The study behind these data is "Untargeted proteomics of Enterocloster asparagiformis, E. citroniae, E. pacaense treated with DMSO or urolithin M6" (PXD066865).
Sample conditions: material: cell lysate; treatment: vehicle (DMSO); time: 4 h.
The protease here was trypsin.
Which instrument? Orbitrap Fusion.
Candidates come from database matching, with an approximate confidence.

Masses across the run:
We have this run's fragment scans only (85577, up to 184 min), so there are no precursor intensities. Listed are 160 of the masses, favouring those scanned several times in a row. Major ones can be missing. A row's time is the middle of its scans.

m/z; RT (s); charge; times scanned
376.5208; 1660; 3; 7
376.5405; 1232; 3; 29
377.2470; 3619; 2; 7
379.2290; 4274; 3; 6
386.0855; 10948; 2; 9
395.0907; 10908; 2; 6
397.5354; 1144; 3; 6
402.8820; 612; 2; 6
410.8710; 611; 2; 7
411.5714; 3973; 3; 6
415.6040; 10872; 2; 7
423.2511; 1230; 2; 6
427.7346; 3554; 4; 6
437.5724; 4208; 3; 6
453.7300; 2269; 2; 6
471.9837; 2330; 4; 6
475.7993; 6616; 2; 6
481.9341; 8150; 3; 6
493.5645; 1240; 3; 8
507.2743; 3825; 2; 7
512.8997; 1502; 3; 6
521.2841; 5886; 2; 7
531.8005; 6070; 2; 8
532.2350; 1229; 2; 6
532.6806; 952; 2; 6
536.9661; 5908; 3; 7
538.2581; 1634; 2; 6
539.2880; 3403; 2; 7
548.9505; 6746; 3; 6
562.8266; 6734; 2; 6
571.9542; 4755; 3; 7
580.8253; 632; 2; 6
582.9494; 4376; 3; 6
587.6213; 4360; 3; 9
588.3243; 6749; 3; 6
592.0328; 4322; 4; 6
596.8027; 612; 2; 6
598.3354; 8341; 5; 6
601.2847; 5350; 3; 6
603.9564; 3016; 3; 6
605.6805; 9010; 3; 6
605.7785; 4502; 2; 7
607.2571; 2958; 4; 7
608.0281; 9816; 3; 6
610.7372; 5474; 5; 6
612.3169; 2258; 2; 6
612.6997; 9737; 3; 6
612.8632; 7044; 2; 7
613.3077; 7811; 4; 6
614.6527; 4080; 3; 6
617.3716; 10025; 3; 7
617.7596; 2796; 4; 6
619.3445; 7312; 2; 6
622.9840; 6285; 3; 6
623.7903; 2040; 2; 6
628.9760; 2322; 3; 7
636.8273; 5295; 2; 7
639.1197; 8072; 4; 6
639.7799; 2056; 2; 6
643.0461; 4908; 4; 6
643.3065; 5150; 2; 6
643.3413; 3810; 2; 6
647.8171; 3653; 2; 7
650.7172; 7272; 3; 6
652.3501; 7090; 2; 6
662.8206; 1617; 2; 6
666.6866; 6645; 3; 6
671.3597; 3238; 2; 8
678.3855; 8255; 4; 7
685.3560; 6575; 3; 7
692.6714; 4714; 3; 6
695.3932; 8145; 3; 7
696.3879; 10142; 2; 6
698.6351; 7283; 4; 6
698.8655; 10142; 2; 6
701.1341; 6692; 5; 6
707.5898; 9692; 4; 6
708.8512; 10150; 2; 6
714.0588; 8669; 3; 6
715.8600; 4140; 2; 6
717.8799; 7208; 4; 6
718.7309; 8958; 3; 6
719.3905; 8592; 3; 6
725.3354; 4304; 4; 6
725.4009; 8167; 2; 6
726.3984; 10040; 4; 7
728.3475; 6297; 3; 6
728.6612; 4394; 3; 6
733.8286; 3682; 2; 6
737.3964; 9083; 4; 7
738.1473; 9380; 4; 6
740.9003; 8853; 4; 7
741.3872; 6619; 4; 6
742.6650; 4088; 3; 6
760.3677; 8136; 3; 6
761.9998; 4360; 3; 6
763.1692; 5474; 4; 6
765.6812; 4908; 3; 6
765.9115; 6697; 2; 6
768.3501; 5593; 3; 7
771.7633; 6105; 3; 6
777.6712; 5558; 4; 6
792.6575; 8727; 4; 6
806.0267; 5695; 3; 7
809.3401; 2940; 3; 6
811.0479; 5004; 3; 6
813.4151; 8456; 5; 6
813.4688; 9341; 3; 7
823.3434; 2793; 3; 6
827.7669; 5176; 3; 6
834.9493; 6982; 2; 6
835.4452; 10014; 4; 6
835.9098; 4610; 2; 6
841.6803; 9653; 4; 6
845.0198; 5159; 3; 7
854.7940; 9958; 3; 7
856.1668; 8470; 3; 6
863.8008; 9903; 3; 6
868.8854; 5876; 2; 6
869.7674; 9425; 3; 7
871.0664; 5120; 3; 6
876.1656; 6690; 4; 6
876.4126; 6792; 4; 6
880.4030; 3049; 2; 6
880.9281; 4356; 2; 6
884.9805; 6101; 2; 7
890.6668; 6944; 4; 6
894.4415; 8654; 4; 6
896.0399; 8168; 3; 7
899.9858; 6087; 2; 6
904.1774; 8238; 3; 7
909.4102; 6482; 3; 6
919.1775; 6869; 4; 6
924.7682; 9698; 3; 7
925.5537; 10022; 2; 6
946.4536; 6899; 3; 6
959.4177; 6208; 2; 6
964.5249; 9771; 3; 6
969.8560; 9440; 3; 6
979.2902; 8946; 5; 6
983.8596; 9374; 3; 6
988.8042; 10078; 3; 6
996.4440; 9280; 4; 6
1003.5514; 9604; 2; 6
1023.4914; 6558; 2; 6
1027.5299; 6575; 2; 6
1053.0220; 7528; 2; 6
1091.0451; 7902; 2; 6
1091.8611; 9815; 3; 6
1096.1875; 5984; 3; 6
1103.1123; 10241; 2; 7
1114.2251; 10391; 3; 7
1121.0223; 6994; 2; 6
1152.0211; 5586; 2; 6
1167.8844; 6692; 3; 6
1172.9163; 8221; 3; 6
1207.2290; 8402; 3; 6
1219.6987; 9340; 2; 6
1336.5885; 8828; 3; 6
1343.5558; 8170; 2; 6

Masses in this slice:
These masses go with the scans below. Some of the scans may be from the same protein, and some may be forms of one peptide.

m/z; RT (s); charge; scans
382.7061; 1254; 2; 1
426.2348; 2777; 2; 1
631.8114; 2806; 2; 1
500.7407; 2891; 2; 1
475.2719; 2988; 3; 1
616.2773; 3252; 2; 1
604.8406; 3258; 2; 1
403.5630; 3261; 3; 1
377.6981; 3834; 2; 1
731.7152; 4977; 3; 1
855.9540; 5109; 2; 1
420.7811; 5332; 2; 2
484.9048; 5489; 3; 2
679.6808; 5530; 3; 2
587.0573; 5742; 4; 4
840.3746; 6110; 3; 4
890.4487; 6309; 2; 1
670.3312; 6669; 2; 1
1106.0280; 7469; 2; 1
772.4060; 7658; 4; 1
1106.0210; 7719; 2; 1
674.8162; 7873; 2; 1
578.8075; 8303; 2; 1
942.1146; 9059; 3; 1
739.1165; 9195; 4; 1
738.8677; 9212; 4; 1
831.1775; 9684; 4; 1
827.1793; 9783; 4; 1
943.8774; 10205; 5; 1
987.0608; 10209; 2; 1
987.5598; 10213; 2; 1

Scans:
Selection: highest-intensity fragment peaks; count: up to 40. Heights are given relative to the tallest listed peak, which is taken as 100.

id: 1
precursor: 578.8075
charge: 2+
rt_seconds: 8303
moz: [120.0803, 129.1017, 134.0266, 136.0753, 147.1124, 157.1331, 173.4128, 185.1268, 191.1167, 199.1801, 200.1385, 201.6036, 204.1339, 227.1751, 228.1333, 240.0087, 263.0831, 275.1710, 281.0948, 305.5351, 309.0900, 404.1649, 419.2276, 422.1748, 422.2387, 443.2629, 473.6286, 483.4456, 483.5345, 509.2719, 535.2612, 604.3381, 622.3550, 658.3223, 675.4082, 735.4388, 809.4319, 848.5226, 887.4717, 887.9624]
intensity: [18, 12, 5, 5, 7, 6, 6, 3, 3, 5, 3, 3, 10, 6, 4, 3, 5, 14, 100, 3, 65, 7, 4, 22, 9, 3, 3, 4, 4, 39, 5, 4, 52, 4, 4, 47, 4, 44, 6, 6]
Marked peaks: 120.0803 imm(F), 129.1017 y1-H2O, 134.0266 a1, 147.1124 y1, 199.1801 int. LL-CO, 204.1339 y2, 227.1751 int. LL, 275.1710 y3, 281.0948 a2, 309.0900 b2, 404.1649 b3-H2O, 419.2276 int. ISFA, 422.1748 b3, 422.2387 y4, 509.2719 y5, 535.2612 b4, 622.3550 y6, 735.4388 y7, 848.5226 y8
Best candidate: C[+58.0055]FLLISFAGK, 90%
From: Ion-translocating oxidoreductase complex subunit D (rnfD, A0A3E2VF79, Enterocloster citroniae)

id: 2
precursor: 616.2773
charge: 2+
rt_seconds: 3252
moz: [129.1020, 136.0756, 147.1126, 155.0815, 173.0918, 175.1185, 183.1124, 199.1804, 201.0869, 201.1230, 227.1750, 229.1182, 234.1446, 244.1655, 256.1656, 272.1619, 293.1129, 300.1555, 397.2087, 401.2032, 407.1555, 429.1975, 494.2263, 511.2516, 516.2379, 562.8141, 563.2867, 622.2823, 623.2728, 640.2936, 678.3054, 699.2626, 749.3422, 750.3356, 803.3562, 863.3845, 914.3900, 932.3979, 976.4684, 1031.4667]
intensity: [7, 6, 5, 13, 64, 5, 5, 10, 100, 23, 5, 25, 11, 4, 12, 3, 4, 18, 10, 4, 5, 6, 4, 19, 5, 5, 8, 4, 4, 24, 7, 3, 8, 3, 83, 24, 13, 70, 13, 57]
Marked peaks: 129.1020 y1-H2O, 136.0756 imm(Y), 147.1126 y1, 173.0918 a2, 201.0869 b2, 201.1230 int. EV-CO, 229.1182 int. EV, 234.1446 y2, 272.1619 a3, 293.1129 int. EY, 300.1555 b3, 397.2087 y3, 401.2032 a4, 407.1555 int. YEN, 429.1975 b4, 494.2263 y4-NH3, 511.2516 y4, 516.2379 y8(2+), 622.2823 y5-H2O, 623.2728 y5-NH3, 640.2936 y5, 803.3562 y6, 914.3900 y7-H2O, 932.3979 y7, 1031.4667 y8
Best candidate: AEVEYENYSK, 99%
From: a variant or close relative of Glutamine synthetase III (WMQ36_03220, A0ABV1D2E9, Enterocloster hominis)

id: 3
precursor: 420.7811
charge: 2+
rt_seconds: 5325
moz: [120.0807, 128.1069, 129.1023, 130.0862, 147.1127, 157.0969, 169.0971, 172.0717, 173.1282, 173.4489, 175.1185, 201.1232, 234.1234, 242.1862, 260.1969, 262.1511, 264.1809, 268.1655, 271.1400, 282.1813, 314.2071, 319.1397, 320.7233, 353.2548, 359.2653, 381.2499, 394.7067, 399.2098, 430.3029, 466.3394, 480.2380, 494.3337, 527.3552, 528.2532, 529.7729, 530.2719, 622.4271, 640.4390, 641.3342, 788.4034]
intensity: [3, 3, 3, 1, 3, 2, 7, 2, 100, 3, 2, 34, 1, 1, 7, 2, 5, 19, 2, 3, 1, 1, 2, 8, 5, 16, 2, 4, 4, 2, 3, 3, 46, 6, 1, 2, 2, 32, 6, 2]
Marked peaks: 129.1023 y1-H2O, 130.0862 y1-NH3, 147.1127 y1, 169.0971 int. PA, 173.1282 a2, 201.1232 b2, 242.1862 y2-H2O, 260.1969 y2, 264.1809 y5(2+), 268.1655 int. PAV, 282.1813 int. IPA, 314.2071 b3, 320.7233 y6(2+), 359.2653 y3, 381.2499 int. IPAV, 430.3029 y4, 527.3552 y5, 640.4390 y6
Best candidate: SIIPAVIK, 99%
From: a variant or close relative of Glutamine synthetase III (WMQ36_03220, A0ABV1D2E9, Enterocloster hominis)

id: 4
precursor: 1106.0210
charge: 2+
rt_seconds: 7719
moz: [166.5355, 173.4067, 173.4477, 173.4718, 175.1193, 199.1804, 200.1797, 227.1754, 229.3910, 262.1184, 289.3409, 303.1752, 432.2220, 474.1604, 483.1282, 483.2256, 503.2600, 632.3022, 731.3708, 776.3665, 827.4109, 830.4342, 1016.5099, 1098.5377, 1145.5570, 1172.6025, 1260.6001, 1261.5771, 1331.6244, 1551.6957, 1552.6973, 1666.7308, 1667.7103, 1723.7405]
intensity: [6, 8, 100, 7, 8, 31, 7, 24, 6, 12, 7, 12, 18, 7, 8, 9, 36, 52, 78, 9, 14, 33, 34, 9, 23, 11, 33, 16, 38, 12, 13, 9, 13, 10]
Marked peaks: 175.1193 y1, 199.1804 a2, 227.1754 b2, 262.1184 int. FN, 303.1752 y2, 432.2220 y3, 503.2600 y4, 632.3022 y5, 731.3708 y6, 776.3665 y13(2+), 830.4342 y7, 1016.5099 y8, 1145.5570 y9, 1260.6001 y10, 1331.6244 y11, 1551.6957 y13, 1552.6973 y13 M+1, 1666.7308 y14, 1723.7405 y15
Best candidate: IIFNGN[Deamidated]GYADEWVVEAEQR, 85%
From: a variant or close relative of Glutamine synthetase III (WMQ36_03220, A0ABV1D2E9, Enterocloster hominis)

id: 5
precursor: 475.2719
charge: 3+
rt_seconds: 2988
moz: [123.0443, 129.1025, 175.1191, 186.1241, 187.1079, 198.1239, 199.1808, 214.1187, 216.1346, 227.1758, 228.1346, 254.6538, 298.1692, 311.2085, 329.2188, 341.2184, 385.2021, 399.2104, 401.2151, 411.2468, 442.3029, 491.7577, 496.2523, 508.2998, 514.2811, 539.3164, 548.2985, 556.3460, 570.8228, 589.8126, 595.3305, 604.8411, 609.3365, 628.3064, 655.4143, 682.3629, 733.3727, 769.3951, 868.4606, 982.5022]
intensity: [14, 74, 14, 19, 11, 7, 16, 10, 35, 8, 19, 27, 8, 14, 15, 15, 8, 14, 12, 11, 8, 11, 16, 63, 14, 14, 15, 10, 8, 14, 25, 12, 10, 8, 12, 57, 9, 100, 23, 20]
Marked peaks: 175.1191 y1, 186.1241 int. NV-CO, 187.1079 int. VS, 198.1239 b2-H2O, 199.1808 int. LL-CO, 214.1187 int. NV, 216.1346 b2, 227.1758 int. LL, 228.1346 int. LN, 254.6538 y4(2+), 298.1692 y5(2+), 311.2085 b3-H2O, 329.2188 b3, 341.2184 int. LLN, 385.2021 y7(2+), 411.2468 y3, 442.3029 b4, 491.7577 y9(2+), 508.2998 y4, 539.3164 b5-NH3, 548.2985 y10(2+), 556.3460 b5, 595.3305 y5, 604.8411 y11(2+), 655.4143 b6, 682.3629 y6, 769.3951 y7, 868.4606 y8, 982.5022 y9
Best candidate: SKLLNVSSSPHVR, 99%
From: Ion-translocating oxidoreductase complex subunit D (rnfD, A0A3E2VF79, Enterocloster citroniae)

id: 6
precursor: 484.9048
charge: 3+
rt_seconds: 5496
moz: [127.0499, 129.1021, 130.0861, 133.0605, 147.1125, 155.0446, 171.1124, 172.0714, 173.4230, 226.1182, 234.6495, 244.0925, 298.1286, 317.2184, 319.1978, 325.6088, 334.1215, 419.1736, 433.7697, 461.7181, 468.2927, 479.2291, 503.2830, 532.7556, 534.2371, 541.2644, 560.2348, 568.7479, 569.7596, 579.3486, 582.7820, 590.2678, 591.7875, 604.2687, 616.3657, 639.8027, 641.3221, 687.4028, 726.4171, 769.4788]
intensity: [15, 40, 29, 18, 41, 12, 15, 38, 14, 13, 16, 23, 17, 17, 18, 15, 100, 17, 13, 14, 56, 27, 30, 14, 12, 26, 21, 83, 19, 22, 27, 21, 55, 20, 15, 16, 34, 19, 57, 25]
Marked peaks: none
Best candidate: none found

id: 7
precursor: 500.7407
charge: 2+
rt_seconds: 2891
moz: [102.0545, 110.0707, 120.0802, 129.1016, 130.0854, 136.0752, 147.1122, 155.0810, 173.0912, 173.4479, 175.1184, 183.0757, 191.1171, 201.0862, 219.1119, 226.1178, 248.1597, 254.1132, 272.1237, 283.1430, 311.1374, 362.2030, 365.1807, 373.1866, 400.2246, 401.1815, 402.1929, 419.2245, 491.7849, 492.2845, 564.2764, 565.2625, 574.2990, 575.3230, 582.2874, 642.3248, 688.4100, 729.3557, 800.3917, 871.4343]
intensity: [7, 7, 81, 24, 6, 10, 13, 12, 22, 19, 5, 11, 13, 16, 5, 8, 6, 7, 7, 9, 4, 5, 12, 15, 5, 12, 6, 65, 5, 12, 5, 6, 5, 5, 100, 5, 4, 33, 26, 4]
Marked peaks: 102.0545 a1, 120.0802 imm(F), 129.1016 y1-H2O, 130.0854 y1-NH3, 136.0752 imm(Y), 147.1122 y1, 173.0912 a2, 183.0757 b2-H2O, 191.1171 int. AF-CO, 201.0862 b2, 219.1119 int. AF, 248.1597 y2, 254.1132 b3-H2O, 272.1237 b3, 283.1430 int. FY-CO, 311.1374 int. FY, 362.2030 y3, 365.1807 y6(2+), 401.1815 b4-H2O, 419.2245 y4, 564.2764 y5-H2O, 565.2625 y5-NH3, 582.2874 y5, 729.3557 y6, 800.3917 y7, 871.4343 y8
Best candidate: EAAFYGNTK, 99%
From: ABC transporter substrate-binding protein (GPL26_19780, A0AA41FHP4, Enterocloster citroniae)

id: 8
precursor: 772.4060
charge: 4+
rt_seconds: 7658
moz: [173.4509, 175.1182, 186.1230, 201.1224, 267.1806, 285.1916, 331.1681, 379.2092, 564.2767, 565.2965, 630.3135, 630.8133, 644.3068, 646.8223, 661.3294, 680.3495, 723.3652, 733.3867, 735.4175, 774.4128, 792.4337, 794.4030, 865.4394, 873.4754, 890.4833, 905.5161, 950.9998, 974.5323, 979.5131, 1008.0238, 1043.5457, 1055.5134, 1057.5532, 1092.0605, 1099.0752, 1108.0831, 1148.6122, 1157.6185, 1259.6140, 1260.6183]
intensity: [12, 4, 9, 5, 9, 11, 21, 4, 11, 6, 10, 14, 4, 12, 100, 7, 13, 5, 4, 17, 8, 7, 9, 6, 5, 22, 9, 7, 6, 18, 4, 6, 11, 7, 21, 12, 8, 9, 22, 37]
Marked peaks: none
Best candidate: no confident match

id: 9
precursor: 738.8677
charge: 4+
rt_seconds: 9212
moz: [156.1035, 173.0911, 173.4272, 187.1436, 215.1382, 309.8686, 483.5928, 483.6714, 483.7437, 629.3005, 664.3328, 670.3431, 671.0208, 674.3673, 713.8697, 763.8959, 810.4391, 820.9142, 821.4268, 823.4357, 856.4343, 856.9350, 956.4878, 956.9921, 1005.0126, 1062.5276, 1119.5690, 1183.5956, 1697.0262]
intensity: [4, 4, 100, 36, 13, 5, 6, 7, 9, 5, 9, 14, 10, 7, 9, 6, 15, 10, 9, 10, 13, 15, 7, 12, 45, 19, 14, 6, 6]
Marked peaks: 187.1436 a2, 215.1382 b2, 664.3328 y11(2+), 670.3431 y18(3+), 674.3673 y5, 713.8697 y12(2+), 820.9142 y14(2+), 856.4343 y15(2+), 856.9350 y15(2+) M+1, 956.4878 y17(2+), 956.9921 y17(2+) M+1, 1005.0126 y18(2+), 1062.5276 y19(2+), 1119.5690 y9, 1183.5956 y21(2+)
Best candidate: TIEDGAELDPSIADVVAHAMKDWAIER, 90%
From: a variant or close relative of Glutamine synthetase III (WMQ36_03220, A0ABV1D2E9, Enterocloster hominis)

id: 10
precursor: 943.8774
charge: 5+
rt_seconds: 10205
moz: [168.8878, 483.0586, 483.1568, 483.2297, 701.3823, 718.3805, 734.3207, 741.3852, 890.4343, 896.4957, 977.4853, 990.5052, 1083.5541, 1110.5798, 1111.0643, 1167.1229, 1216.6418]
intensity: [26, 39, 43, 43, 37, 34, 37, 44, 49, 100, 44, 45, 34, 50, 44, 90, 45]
Marked peaks: none
Best candidate: no reliable match

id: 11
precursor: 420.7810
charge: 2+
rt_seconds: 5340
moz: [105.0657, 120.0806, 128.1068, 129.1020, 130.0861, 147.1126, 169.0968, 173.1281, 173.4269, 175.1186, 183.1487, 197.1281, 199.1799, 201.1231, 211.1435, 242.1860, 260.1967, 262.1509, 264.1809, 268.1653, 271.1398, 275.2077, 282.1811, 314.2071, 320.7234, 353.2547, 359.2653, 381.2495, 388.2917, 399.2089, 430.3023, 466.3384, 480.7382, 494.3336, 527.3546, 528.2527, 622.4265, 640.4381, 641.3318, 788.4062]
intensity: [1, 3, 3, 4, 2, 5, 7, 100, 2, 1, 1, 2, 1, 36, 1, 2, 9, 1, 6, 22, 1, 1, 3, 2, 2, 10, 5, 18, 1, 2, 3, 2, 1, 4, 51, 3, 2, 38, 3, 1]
Same precursor as scan 3 and at about the same time. The peaks in common include that scan's y1, y2, y3, y4, y5, y5(2+), y6 and y6(2+).
Marked peaks: 129.1020 y1-H2O, 130.0861 y1-NH3, 147.1126 y1, 169.0968 int. PA, 173.1281 a2, 183.1487 int. IP-CO, 201.1231 b2, 211.1435 int. IP, 242.1860 y2-H2O, 260.1967 y2, 264.1809 y5(2+), 268.1653 int. PAV, 282.1811 int. IPA, 314.2071 b3, 320.7234 y6(2+), 359.2653 y3, 381.2495 int. IPAV, 430.3023 y4, 527.3546 y5, 640.4381 y6
Best candidate: SIIPAVIK, 99%
From: a variant or close relative of Glutamine synthetase III (WMQ36_03220, A0ABV1D2E9, Enterocloster hominis)

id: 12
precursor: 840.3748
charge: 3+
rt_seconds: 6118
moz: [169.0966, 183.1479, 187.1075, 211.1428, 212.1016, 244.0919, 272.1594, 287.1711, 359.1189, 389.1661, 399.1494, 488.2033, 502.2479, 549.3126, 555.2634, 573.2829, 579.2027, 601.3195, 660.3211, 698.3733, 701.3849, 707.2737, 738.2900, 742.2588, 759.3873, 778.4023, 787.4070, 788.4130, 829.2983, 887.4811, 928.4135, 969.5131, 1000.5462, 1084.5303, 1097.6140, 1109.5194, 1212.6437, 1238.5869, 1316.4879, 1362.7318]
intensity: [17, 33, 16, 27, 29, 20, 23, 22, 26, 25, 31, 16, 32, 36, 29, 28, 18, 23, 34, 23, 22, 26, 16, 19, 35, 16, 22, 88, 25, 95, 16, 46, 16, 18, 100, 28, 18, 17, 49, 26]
Marked peaks: none
Best candidate: no confident match

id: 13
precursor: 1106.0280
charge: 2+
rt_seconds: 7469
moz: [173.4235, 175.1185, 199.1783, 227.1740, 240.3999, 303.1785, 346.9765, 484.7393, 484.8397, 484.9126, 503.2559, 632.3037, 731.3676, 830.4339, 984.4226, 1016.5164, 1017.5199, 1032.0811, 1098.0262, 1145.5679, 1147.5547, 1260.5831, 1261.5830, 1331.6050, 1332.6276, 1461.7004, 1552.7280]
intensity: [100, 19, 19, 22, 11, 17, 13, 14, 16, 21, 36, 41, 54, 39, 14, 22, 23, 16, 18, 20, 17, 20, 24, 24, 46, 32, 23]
Marked peaks: 175.1185 y1, 199.1783 a2, 227.1740 b2, 303.1785 y2, 503.2559 y4, 632.3037 y5, 731.3676 y6, 830.4339 y7, 1016.5164 y8, 1017.5199 y8 M+1, 1145.5679 y9, 1260.5831 y10, 1261.5830 y10 M+1, 1331.6050 y11
Best candidate: IIFNGNGYADEWVVEAEQR at M+1, 80% or IIFNGN[Deamidated]GYADEWVVEAEQR, 10% or IIFN[Deamidated]GNGYADEWVVEAEQR, 5%
The extra dalton could be deamidation or an isotope peak.
From: a variant or close relative of Glutamine synthetase III (WMQ36_03220, A0ABV1D2E9, Enterocloster hominis)

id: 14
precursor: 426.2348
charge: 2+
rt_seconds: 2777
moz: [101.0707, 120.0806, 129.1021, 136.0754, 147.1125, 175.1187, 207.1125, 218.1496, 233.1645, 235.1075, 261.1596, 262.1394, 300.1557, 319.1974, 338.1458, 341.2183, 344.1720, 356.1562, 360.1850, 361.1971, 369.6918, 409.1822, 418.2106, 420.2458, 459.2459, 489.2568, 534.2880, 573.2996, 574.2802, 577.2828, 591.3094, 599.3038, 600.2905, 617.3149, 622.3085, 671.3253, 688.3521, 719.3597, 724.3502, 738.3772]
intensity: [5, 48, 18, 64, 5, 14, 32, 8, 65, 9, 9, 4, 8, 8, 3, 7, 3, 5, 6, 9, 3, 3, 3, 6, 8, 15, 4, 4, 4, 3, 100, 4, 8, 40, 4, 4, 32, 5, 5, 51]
Marked peaks: 120.0806 imm(F), 129.1021 y1-H2O, 147.1125 y1, 218.1496 y2, 233.1645 a2, 261.1596 b2, 319.1974 y3, 369.6918 y7(2+), 420.2458 y4, 534.2880 y5, 573.2996 y6-H2O, 574.2802 y6-NH3, 591.3094 y6, 738.3772 y7
Best candidate: LFGNTTAK, 99%
From: Glutamine synthetase III (WMQ36_03220, A0ABV1D2E9, Enterocloster hominis)

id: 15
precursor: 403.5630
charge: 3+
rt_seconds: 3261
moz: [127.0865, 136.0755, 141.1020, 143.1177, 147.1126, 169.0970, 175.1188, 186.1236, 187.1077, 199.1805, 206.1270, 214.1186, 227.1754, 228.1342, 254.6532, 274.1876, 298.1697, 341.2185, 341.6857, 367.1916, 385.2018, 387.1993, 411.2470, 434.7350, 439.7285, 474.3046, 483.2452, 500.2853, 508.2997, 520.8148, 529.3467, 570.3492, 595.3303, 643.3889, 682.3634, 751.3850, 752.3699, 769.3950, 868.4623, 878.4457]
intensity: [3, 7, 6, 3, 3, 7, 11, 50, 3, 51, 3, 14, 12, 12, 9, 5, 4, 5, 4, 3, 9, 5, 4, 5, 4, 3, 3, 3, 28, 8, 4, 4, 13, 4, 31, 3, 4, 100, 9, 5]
Relative to scan 5, this peptide measures about 215.13 Da lighter. The peaks in common include scan 5's y4, y4(2+), y5, y5(2+), y6, y7, y7(2+) and y8. Moved by the same mass: scan 5's b4 to 227.1754 (b2 here), b5 to 341.2185 (b3 here).
Marked peaks: 169.0970 int. VS-H2O, 175.1188 y1, 186.1236 int. NV-CO, 187.1077 int. VS, 199.1805 a2, 206.1270 y3(2+), 214.1186 int. NV, 227.1754 b2, 228.1342 int. LN, 254.6532 y4(2+), 274.1876 y2, 298.1697 y5(2+), 341.2185 b3, 341.6857 y6(2+), 385.2018 y7(2+), 411.2470 y3, 434.7350 y8(2+), 483.2452 y9-NH3(2+), 508.2997 y4, 595.3303 y5, 682.3634 y6, 751.3850 y7-H2O, 752.3699 y7-NH3, 769.3950 y7, 868.4623 y8
Best candidate: LLNVSSSPHVR, 99%
From: Ion-translocating oxidoreductase complex subunit D (rnfD, A0A3E2VF79, Enterocloster citroniae)

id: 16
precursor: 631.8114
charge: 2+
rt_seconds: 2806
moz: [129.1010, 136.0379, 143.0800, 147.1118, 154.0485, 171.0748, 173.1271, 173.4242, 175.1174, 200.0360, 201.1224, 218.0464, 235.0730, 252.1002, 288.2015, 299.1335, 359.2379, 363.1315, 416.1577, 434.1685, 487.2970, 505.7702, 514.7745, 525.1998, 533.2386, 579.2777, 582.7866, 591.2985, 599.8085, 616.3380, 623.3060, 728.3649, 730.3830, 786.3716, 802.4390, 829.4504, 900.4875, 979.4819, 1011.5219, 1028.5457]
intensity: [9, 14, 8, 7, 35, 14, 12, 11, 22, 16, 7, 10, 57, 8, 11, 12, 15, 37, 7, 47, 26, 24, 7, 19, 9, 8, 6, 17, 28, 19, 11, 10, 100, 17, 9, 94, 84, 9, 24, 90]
Marked peaks: 171.0748 b2-CH4SO, 175.1174 y1, 235.0730 b2, 288.2015 y2, 299.1335 b3-CH4SO, 359.2379 y3, 363.1315 b3, 416.1577 b4-H2O, 434.1685 b4, 487.2970 y4, 505.7702 y9-H2O(2+), 514.7745 y9(2+), 533.2386 b5, 599.8085 prec-CH4SO(2+), 616.3380 y5, 730.3830 y6, 829.4504 y7, 900.4875 y8, 1011.5219 y9-NH3, 1028.5457 y9
Best candidate: SM[Oxidation]QAVNEQALR, 99%
From: Glutamine synthetase III (WMQ36_03220, A0ABV1D2E9, Enterocloster hominis)

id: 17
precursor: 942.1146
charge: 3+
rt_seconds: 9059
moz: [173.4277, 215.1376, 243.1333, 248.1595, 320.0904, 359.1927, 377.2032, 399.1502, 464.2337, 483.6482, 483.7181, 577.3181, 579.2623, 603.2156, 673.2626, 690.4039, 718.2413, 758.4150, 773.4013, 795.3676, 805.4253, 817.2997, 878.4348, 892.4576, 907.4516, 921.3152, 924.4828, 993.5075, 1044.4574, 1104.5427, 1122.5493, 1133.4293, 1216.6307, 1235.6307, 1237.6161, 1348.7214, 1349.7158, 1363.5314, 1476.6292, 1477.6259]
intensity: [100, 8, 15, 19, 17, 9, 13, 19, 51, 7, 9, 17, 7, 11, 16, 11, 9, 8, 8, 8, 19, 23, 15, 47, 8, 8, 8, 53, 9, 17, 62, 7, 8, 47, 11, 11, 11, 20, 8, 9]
Marked peaks: 215.1376 int. EL-CO, 243.1333 int. EL, 248.1595 y2, 320.0904 b3, 359.1927 y3-H2O, 377.2032 y3, 399.1502 int. PDAD, 464.2337 y4, 577.3181 y5, 603.2156 b6, 690.4039 y6, 718.2413 b7, 805.4253 y7, 817.2997 b8, 892.4576 y8, 993.5075 y9, 1104.5427 y10-H2O, 1122.5493 y10, 1133.4293 b11, 1235.6307 y11, 1348.7214 y12, 1349.7158 y12 M+1, 1363.5314 b13, 1476.6292 b14, 1477.6259 b14 M+1
Best candidate: SAC[+58.0055]PDADVSTQTELLLETSDLLSETK, 90%
From: a variant or close relative of Glutamine synthetase III (WMQ36_03220, A0ABV1D2E9, Enterocloster hominis)

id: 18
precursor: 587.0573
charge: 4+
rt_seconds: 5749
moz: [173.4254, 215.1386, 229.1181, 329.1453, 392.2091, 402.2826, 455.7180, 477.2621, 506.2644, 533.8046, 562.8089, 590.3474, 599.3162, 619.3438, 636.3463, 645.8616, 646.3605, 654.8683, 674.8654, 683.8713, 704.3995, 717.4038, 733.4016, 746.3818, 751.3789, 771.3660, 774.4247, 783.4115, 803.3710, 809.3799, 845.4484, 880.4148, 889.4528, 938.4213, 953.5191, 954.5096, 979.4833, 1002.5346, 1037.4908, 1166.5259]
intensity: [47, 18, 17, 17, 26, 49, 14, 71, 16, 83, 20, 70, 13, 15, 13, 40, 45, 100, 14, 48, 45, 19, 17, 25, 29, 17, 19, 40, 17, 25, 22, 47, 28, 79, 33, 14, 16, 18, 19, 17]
Marked peaks: none
Best candidate: none found

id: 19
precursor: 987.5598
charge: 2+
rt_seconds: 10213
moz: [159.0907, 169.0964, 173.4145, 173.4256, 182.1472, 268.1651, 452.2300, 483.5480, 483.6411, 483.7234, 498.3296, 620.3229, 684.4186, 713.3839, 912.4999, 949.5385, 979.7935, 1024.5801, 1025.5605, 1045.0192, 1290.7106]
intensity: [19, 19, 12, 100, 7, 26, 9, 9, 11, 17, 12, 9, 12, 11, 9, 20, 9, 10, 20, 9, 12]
Marked peaks: 159.0907 imm(W), 268.1651 int. PAV, 452.2300 int. PPAW, 498.3296 y5, 620.3229 int. PPAWPA, 684.4186 y6, 949.5385 y9, 1024.5801 b10
Best candidate: LGGELEIIQAPPAWPAVIV at M+1, 60%
From: GTP cyclohydrolase 1 type 2 homolog (ABID13_001076, A0A3E2VL84, Enterocloster citroniae), if the peptide is right

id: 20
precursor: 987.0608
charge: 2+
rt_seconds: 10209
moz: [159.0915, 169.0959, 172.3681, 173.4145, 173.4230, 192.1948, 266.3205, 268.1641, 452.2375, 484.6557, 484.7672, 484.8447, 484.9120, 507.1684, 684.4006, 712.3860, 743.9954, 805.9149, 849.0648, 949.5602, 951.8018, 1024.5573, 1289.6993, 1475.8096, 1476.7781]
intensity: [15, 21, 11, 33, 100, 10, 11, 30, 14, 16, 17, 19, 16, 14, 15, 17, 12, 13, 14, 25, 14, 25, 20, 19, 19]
Marked peaks: 159.0915 imm(W), 268.1641 int. PAV, 684.4006 y6, 712.3860 b7, 949.5602 y9, 1024.5573 b10, 1289.6993 b13, 1475.8096 b14
Best candidate: LGGELEIIQAPPAWPAVIV, 60%
From: GTP cyclohydrolase 1 type 2 homolog (ABID13_001076, A0A3E2VL84, Enterocloster citroniae), if the peptide is right

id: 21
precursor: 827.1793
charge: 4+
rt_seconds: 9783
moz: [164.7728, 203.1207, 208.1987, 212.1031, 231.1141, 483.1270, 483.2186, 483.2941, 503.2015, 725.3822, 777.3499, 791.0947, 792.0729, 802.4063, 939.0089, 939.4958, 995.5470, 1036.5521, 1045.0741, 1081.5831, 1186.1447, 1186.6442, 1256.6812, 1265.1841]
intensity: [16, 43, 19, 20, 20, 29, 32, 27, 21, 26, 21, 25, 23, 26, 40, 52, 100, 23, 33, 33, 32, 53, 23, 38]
Marked peaks: 203.1207 a2, 212.1031 int. PN, 231.1141 b2, 725.3822 y13(2+), 777.3499 b8, 791.0947 y22(3+), 939.0089 y17(2+), 995.5470 y18(2+), 1036.5521 y19-NH3(2+), 1045.0741 y19(2+), 1186.1447 y22(2+), 1186.6442 y22(2+) M+1, 1256.6812 y24-NH3(2+), 1265.1841 y24(2+)
Best candidate: MVGSSDSIASPNAVLNTIVAEAFKEAADKLEK, 60%
From: a variant or close relative of Glutamine synthetase III (WMQ36_03220, A0ABV1D2E9, Enterocloster hominis), if the peptide is right

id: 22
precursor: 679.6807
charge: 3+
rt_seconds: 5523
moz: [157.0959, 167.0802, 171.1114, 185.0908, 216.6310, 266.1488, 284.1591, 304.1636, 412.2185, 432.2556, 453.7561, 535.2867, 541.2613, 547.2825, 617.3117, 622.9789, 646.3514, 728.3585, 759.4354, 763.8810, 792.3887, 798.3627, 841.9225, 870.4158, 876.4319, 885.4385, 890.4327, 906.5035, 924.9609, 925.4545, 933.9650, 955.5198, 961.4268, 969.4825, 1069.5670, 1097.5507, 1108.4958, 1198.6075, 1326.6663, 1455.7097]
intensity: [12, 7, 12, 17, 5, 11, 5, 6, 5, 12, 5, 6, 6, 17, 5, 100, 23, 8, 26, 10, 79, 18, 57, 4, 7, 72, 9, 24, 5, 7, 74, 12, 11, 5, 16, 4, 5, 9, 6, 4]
Marked peaks: 157.0959 int. VG, 167.0802 int. PS-H2O, 171.1114 b2, 185.0908 int. PS, 216.6310 y3(2+), 266.1488 int. PSV-H2O, 284.1591 int. PSV, 412.2185 int. PSVGA, 432.2556 y3, 453.7561 y7(2+), 535.2867 y8(2+), 541.2613 int. PSVGAE, 547.2825 y4, 622.9789 y16(3+), 646.3514 y5, 728.3585 y11(2+), 759.4354 y6, 763.8810 y12(2+), 792.3887 y13(2+), 841.9225 y14(2+), 876.4319 y15-H2O(2+), 885.4385 y15(2+), 906.5035 y7, 924.9609 y16-H2O(2+), 925.4545 y16-NH3(2+), 933.9650 y16(2+), 969.4825 y17(2+), 1069.5670 y8, 1198.6075 y9, 1326.6663 y10, 1455.7097 y11
Best candidate: VAPSVGAEQEYFLVDREK, 99%
From: Glutamine synthetase III (WMQ36_03220, A0ABV1D2E9, Enterocloster hominis)

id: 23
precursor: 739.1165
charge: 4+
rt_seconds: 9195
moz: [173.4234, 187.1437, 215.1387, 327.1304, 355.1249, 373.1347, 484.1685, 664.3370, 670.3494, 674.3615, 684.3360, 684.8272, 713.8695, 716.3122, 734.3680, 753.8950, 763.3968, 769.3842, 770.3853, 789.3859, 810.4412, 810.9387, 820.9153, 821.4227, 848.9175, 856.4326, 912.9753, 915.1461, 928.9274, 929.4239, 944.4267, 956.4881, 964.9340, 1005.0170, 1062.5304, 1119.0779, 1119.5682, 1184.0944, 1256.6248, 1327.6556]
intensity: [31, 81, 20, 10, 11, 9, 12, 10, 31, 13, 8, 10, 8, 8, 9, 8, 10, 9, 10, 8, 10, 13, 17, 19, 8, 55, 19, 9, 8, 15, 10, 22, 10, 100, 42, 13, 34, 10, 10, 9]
Marked peaks: 187.1437 a2, 215.1387 b2, 373.1347 int. EDGA, 664.3370 y11(2+), 670.3494 y18(3+), 674.3615 y5, 713.8695 y12(2+), 716.3122 b7, 734.3680 prec-H2O(4+), 763.3968 y13(2+), 789.3859 y6, 820.9153 y14(2+), 821.4227 y14(2+) M+1, 856.4326 y15(2+), 912.9753 y16(2+), 944.4267 b9, 956.4881 y17(2+), 1005.0170 y18(2+), 1062.5304 y19(2+), 1119.0779 y20(2+), 1119.5682 y9, 1256.6248 y10, 1327.6556 y11
Best candidate: TIEDGAELDPSIADVVAHAMKDWAIER at M+1, 99%
From: a variant or close relative of Glutamine synthetase III (WMQ36_03220, A0ABV1D2E9, Enterocloster hominis)

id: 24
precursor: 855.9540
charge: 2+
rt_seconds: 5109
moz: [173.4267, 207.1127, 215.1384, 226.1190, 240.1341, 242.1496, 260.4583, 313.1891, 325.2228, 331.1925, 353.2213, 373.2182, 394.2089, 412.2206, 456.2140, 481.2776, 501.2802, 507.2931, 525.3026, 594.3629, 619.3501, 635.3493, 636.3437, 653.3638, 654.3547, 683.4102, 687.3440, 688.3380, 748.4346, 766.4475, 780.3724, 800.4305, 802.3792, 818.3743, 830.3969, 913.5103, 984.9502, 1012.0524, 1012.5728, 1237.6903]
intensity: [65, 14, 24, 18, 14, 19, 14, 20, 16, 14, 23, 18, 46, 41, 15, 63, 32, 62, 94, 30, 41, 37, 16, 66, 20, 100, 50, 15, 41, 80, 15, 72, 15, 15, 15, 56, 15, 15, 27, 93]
Marked peaks: 215.1384 a2, 373.2182 y3, 412.2206 int. SPQV, 456.2140 b5-H2O, 501.2802 y4, 619.3501 y11(2+), 654.3547 y12-NH3(2+), 687.3440 y6, 800.4305 y7, 913.5103 y8, 1012.5728 y9, 1237.6903 y11
Best candidate: ELSGSPQVIIADQPTR, 90%
From: Simple sugar transport system ATP-binding protein (ABID13_002071, A0ABV2FX42, Enterocloster citroniae)

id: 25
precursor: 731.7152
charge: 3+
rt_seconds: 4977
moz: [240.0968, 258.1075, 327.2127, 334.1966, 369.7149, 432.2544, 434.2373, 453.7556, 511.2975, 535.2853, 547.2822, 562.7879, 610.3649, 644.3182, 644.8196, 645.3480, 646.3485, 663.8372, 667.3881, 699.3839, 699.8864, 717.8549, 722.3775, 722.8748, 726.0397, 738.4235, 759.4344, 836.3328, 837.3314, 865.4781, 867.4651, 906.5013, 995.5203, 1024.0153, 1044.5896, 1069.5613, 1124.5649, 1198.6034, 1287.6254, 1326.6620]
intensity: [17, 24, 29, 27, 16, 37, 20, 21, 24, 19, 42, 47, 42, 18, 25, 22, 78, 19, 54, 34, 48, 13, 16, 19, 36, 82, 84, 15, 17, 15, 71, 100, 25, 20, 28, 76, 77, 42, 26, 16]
Relative to scan 22, the neutral mass is about 156.10 Da heavier. The peaks in common include that scan's y5, y6, y7, y7(2+), y8, y8(2+), y9 and y10. Moved by the same mass: that scan's b2 to 327.2127 (b3 here).
Marked peaks: 240.0968 int. EQ-H2O, 258.1075 int. EQ, 327.2127 b3, 334.1966 b7(2+), 369.7149 b8(2+), 432.2544 y3, 434.2373 b9(2+), 453.7556 y7(2+), 511.2975 b5, 535.2853 y8(2+), 547.2822 y4, 562.7879 b11(2+), 610.3649 b6, 644.3182 b12(2+), 644.8196 b12(2+) M+1, 646.3485 y5, 663.8372 y10(2+), 667.3881 b7, 717.8549 b13(2+), 726.0397 prec-NH3(3+), 738.4235 b8, 759.4344 y6, 867.4651 b9, 906.5013 y7, 995.5203 b10, 1024.0153 b18(2+), 1069.5613 y8, 1124.5649 b11, 1198.6034 y9, 1287.6254 b12, 1326.6620 y10
Best candidate: RVAPSVGAEQEYFLVDREK, 99%
From: Glutamine synthetase III (WMQ36_03220, A0ABV1D2E9, Enterocloster hominis)

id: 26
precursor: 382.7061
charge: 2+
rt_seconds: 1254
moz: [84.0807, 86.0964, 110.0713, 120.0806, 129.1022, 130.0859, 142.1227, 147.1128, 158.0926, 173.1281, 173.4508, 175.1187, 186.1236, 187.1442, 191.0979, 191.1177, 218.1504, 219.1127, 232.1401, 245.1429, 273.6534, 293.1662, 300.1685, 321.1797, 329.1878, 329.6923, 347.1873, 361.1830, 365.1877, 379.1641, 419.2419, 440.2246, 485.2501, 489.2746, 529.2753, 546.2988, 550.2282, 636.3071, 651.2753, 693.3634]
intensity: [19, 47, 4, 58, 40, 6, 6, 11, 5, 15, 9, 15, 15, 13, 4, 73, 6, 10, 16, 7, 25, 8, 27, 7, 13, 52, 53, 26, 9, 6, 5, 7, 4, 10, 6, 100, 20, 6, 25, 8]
Marked peaks: 84.0807 imm(K-NH3), 120.0806 imm(F), 158.0926 y1-NH3, 175.1187 y1, 186.1236 int. GK, 191.1177 a2, 219.1127 b2, 232.1401 y2, 245.1429 y4(2+), 273.6534 y5(2+), 347.1873 y6(2+), 361.1830 y3, 489.2746 y4, 529.2753 y5-NH3, 546.2988 y5, 693.3634 y6
Best candidate: AFGKEGR, 99%
From: a variant or close relative of Ion-translocating oxidoreductase complex subunit D (rnfD, A0A3E2VF79, Enterocloster citroniae)

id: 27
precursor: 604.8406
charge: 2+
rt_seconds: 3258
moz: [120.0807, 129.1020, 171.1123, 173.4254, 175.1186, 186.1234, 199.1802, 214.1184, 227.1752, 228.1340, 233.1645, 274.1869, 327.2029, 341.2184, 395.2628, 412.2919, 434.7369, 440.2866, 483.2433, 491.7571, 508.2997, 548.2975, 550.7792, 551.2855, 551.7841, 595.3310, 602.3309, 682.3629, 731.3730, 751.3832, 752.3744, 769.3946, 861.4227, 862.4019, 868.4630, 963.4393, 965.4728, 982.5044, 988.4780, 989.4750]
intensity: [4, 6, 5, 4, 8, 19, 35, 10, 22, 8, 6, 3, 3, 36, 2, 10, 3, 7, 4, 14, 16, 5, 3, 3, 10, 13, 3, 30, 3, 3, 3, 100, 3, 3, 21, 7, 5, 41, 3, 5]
The same neutral mass as scan 15, at another charge and at about the same time. Recurring here: scan 15's y1, y2, y4, y5, y6, y7, y8 and y8(2+).
Marked peaks: 175.1186 y1, 186.1234 int. NV-CO, 199.1802 a2, 214.1184 int. NV, 227.1752 b2, 228.1340 int. LN, 274.1869 y2, 327.2029 int. LNV, 341.2184 b3, 412.2919 a4, 434.7369 y8(2+), 440.2866 b4, 483.2433 y9-NH3(2+), 491.7571 y9(2+), 508.2997 y4, 548.2975 y10(2+), 595.3310 y5, 682.3629 y6, 751.3832 y7-H2O, 752.3744 y7-NH3, 769.3946 y7, 868.4630 y8, 965.4728 y9-NH3, 982.5044 y9
Best candidate: LLNVSSSPHVR, 99%
From: Ion-translocating oxidoreductase complex subunit D (rnfD, A0A3E2VF79, Enterocloster citroniae)

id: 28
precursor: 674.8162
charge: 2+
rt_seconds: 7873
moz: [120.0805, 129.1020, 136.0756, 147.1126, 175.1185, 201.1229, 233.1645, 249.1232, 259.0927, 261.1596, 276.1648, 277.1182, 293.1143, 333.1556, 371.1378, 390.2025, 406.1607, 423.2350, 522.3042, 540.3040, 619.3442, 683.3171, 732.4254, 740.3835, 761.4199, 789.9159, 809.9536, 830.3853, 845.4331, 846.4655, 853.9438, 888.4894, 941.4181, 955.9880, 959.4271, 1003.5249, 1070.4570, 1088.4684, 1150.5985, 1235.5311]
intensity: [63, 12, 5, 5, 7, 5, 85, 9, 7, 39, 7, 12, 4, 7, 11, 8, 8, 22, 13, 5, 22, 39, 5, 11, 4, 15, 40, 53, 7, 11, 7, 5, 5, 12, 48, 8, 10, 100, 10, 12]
Marked peaks: 120.0805 imm(F), 175.1185 y1, 233.1645 a2, 249.1232 int. FT, 259.0927 int. EE, 261.1596 b2, 276.1648 y2, 277.1182 int. FE, 333.1556 y5-H2O(2+), 390.2025 b3, 406.1607 int. FEE, 423.2350 y3, 522.3042 y4, 683.3171 y5, 830.3853 y6, 941.4181 y7-H2O, 959.4271 y7, 1070.4570 y8-H2O, 1088.4684 y8, 1235.5311 y9
Best candidate: LFEEFC[+58.0055]VFTR, 90%
From: a variant or close relative of Glutamine synthetase III (WMQ36_03220, A0ABV1D2E9, Enterocloster hominis)

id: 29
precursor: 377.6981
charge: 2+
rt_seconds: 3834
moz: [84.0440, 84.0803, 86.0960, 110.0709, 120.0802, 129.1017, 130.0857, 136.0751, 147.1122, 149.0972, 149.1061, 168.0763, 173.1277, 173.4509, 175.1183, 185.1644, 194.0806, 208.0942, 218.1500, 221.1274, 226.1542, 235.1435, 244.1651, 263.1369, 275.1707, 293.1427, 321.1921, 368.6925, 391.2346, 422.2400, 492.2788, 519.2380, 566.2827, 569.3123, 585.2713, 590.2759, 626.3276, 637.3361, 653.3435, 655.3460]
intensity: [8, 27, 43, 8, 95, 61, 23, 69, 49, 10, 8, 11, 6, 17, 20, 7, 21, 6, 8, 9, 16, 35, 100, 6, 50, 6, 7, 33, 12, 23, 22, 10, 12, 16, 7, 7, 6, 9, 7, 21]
Marked peaks: 84.0440 imm(Q-NH3), 84.0803 imm(K-NH3), 120.0802 imm(F), 129.1017 y1-H2O, 130.0857 y1-NH3, 147.1122 y1, 168.0763 b2-H2O, 218.1500 y2, 275.1707 y3, 368.6925 prec-H2O(2+), 422.2400 y4, 519.2380 b5-H2O, 569.3123 y5, 590.2759 b6-H2O, 626.3276 y6
Best candidate: QGFFGAK, 98%
From: ABC transporter, ATP-binding protein (CLOSTASPAR_00789, C0CUY8, [Clostridium] asparagiforme)

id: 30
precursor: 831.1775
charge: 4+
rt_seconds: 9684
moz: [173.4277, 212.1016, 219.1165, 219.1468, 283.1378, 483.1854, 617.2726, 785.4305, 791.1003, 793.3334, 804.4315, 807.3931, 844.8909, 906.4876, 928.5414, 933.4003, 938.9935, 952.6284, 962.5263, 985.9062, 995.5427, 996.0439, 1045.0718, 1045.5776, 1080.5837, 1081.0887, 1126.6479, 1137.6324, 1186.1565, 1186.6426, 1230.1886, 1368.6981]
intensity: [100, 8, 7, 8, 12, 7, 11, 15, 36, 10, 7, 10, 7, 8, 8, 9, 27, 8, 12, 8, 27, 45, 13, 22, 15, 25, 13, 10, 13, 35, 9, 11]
Marked peaks: 219.1165 a2, 283.1378 int. PNA, 791.1003 y22(3+), 793.3334 b8, 933.4003 b10-H2O, 938.9935 y17(2+), 995.5427 y18(2+), 996.0439 y18(2+) M+1, 1045.0718 y19(2+), 1045.5776 y19(2+) M+1, 1080.5837 y20(2+), 1081.0887 y20(2+) M+1, 1137.6324 y21(2+), 1186.1565 y22(2+)
Best candidate: M[Oxidation]VGSSDSIASPNAVLNTIVAEAFKEAADKLEK, 60%
From: a variant or close relative of Glutamine synthetase III (WMQ36_03220, A0ABV1D2E9, Enterocloster hominis), if the peptide is right

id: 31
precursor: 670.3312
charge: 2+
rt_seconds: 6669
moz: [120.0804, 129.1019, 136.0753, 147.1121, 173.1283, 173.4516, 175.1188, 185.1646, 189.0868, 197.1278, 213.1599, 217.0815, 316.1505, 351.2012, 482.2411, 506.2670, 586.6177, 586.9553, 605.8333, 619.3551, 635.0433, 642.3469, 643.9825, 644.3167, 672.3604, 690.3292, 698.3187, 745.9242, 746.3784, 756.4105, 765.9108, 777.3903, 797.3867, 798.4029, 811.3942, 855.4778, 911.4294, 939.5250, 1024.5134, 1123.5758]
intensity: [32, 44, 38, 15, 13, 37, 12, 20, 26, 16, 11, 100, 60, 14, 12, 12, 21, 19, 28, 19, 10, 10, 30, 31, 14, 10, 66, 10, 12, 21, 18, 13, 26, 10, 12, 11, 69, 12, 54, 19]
Marked peaks: 120.0804 imm(F), 129.1019 y1-H2O, 147.1121 y1, 185.1646 int. VL-CO, 189.0868 a2, 213.1599 int. VL, 217.0815 b2, 316.1505 b3, 351.2012 y3, 482.2411 y4, 642.3469 b6, 698.3187 y6, 797.3867 y7, 911.4294 y8, 1024.5134 y9, 1123.5758 y10
Best candidate: SEVLNVSEMFGK, 99%
From: a variant or close relative of Glutamine synthetase III (WMQ36_03220, A0ABV1D2E9, Enterocloster hominis)

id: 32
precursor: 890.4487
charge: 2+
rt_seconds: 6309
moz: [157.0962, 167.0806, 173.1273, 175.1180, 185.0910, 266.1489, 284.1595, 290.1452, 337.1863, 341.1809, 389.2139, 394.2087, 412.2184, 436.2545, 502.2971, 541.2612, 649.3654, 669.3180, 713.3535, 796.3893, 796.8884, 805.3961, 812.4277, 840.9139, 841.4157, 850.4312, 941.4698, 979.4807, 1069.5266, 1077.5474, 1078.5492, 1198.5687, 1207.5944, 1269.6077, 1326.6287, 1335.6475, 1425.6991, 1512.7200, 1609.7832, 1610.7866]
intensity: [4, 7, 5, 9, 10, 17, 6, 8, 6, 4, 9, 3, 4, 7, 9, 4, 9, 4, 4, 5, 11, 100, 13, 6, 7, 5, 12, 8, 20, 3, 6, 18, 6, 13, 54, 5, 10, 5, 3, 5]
Relative to scan 22, this peptide measures about 257.14 Da lighter. Shifted by that mass: scan 22's y3 to 175.1180 (y1 here), y4 to 290.1452 (y2 here), y5 to 389.2139 (y3 here), y6 to 502.2971 (y4 here), y7 to 649.3654 (y5 here).
Marked peaks: 157.0962 int. VG, 167.0806 int. PS-H2O, 175.1180 y1, 185.0910 int. PS, 266.1489 int. PSV-H2O, 284.1595 int. PSV, 290.1452 y2, 337.1863 b4-H2O, 341.1809 int. PSVG, 389.2139 y3, 412.2184 int. PSVGA, 436.2545 b5-H2O, 502.2971 y4, 541.2612 int. PSVGAE, 649.3654 y5, 713.3535 y12(2+), 796.3893 y14-H2O(2+), 796.8884 y14-NH3(2+), 805.3961 y14(2+), 812.4277 y6, 840.9139 y15(2+), 841.4157 y15(2+) M+1, 941.4698 y7, 1069.5266 y8, 1198.5687 y9, 1269.6077 y10, 1326.6287 y11, 1425.6991 y12, 1512.7200 y13, 1609.7832 y14, 1610.7866 y14 M+1
Best candidate: VAPSVGAEQEYFLVDR, 99%
From: Glutamine synthetase III (WMQ36_03220, A0ABV1D2E9, Enterocloster hominis)

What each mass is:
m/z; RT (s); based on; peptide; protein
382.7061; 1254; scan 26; AFGKEGR; a variant or close relative of rnfD
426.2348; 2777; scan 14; LFGNTTAK; Glutamine synthetase III (A0ABV1D2E9)
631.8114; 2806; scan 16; SM[Oxidation]QAVNEQALR; Glutamine synthetase III (A0ABV1D2E9)
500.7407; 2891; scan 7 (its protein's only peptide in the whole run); EAAFYGNTK; ABC transporter substrate-binding protein (A0AA41FHP4) (rests on one peptide)
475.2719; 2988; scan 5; SKLLNVSSSPHVR; rnfD
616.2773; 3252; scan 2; AEVEYENYSK; a variant or close relative of Glutamine synthetase III (A0ABV1D2E9)
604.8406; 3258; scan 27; LLNVSSSPHVR; rnfD
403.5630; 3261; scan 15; LLNVSSSPHVR; rnfD
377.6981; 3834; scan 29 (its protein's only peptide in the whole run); QGFFGAK; ABC transporter, ATP-binding protein (C0CUY8) (rests on one peptide)
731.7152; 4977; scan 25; RVAPSVGAEQEYFLVDREK; Glutamine synthetase III (A0ABV1D2E9)
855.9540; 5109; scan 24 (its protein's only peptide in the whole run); ELSGSPQVIIADQPTR; Simple sugar transport system ATP-binding protein (A0ABV2FX42) (rests on one peptide)
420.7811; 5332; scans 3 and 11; SIIPAVIK; a variant or close relative of Glutamine synthetase III (A0ABV1D2E9)
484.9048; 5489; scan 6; no label; -
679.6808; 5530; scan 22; VAPSVGAEQEYFLVDREK; Glutamine synthetase III (A0ABV1D2E9)
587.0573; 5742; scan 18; no label; -
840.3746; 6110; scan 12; no label; -
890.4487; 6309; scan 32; VAPSVGAEQEYFLVDR; Glutamine synthetase III (A0ABV1D2E9)
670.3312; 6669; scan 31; SEVLNVSEMFGK; a variant or close relative of Glutamine synthetase III (A0ABV1D2E9)
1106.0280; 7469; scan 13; IIFNGNGYADEWVVEAEQR at M+1 (uncertain); a variant or close relative of Glutamine synthetase III (A0ABV1D2E9)
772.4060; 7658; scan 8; no label; -
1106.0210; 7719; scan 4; IIFNGN[Deamidated]GYADEWVVEAEQR; a variant or close relative of Glutamine synthetase III (A0ABV1D2E9)
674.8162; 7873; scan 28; LFEEFC[+58.0055]VFTR; a variant or close relative of Glutamine synthetase III (A0ABV1D2E9)
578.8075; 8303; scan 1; C[+58.0055]FLLISFAGK; rnfD
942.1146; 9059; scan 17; SAC[+58.0055]PDADVSTQTELLLETSDLLSETK; a variant or close relative of Glutamine synthetase III (A0ABV1D2E9)
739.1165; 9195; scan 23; TIEDGAELDPSIADVVAHAMKDWAIER at M+1; a variant or close relative of Glutamine synthetase III (A0ABV1D2E9)
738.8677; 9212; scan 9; TIEDGAELDPSIADVVAHAMKDWAIER; a variant or close relative of Glutamine synthetase III (A0ABV1D2E9)
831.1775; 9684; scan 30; M[Oxidation]VGSSDSIASPNAVLNTIVAEAFKEAADKLEK (uncertain); a variant or close relative of Glutamine synthetase III (A0ABV1D2E9), if the peptide is right
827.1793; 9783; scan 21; MVGSSDSIASPNAVLNTIVAEAFKEAADKLEK (uncertain); a variant or close relative of Glutamine synthetase III (A0ABV1D2E9), if the peptide is right
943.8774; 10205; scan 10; no label; -
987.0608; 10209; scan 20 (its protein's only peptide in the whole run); LGGELEIIQAPPAWPAVIV (uncertain); GTP cyclohydrolase 1 type 2 homolog (A0A3E2VL84), if the peptide is right (rests on one peptide)
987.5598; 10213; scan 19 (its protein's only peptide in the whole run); LGGELEIIQAPPAWPAVIV at M+1 (uncertain); GTP cyclohydrolase 1 type 2 homolog (A0A3E2VL84), if the peptide is right (rests on one peptide)

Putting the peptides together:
- Scans 1, 5, 15, 26 and 27: 4 peptides of Ion-translocating oxidoreductase complex subunit D (rnfD, A0A3E2VF79, Enterocloster citroniae) or of its close relatives.
- Scans 2, 3, 4, 9, 11, 13, 14, 16, 17, 22, 23, 25, 28, 31 and 32: 12 peptides of Glutamine synthetase III (WMQ36_03220, A0ABV1D2E9, Enterocloster hominis) or of its close relatives. Scans 21 and 30 may belong here too.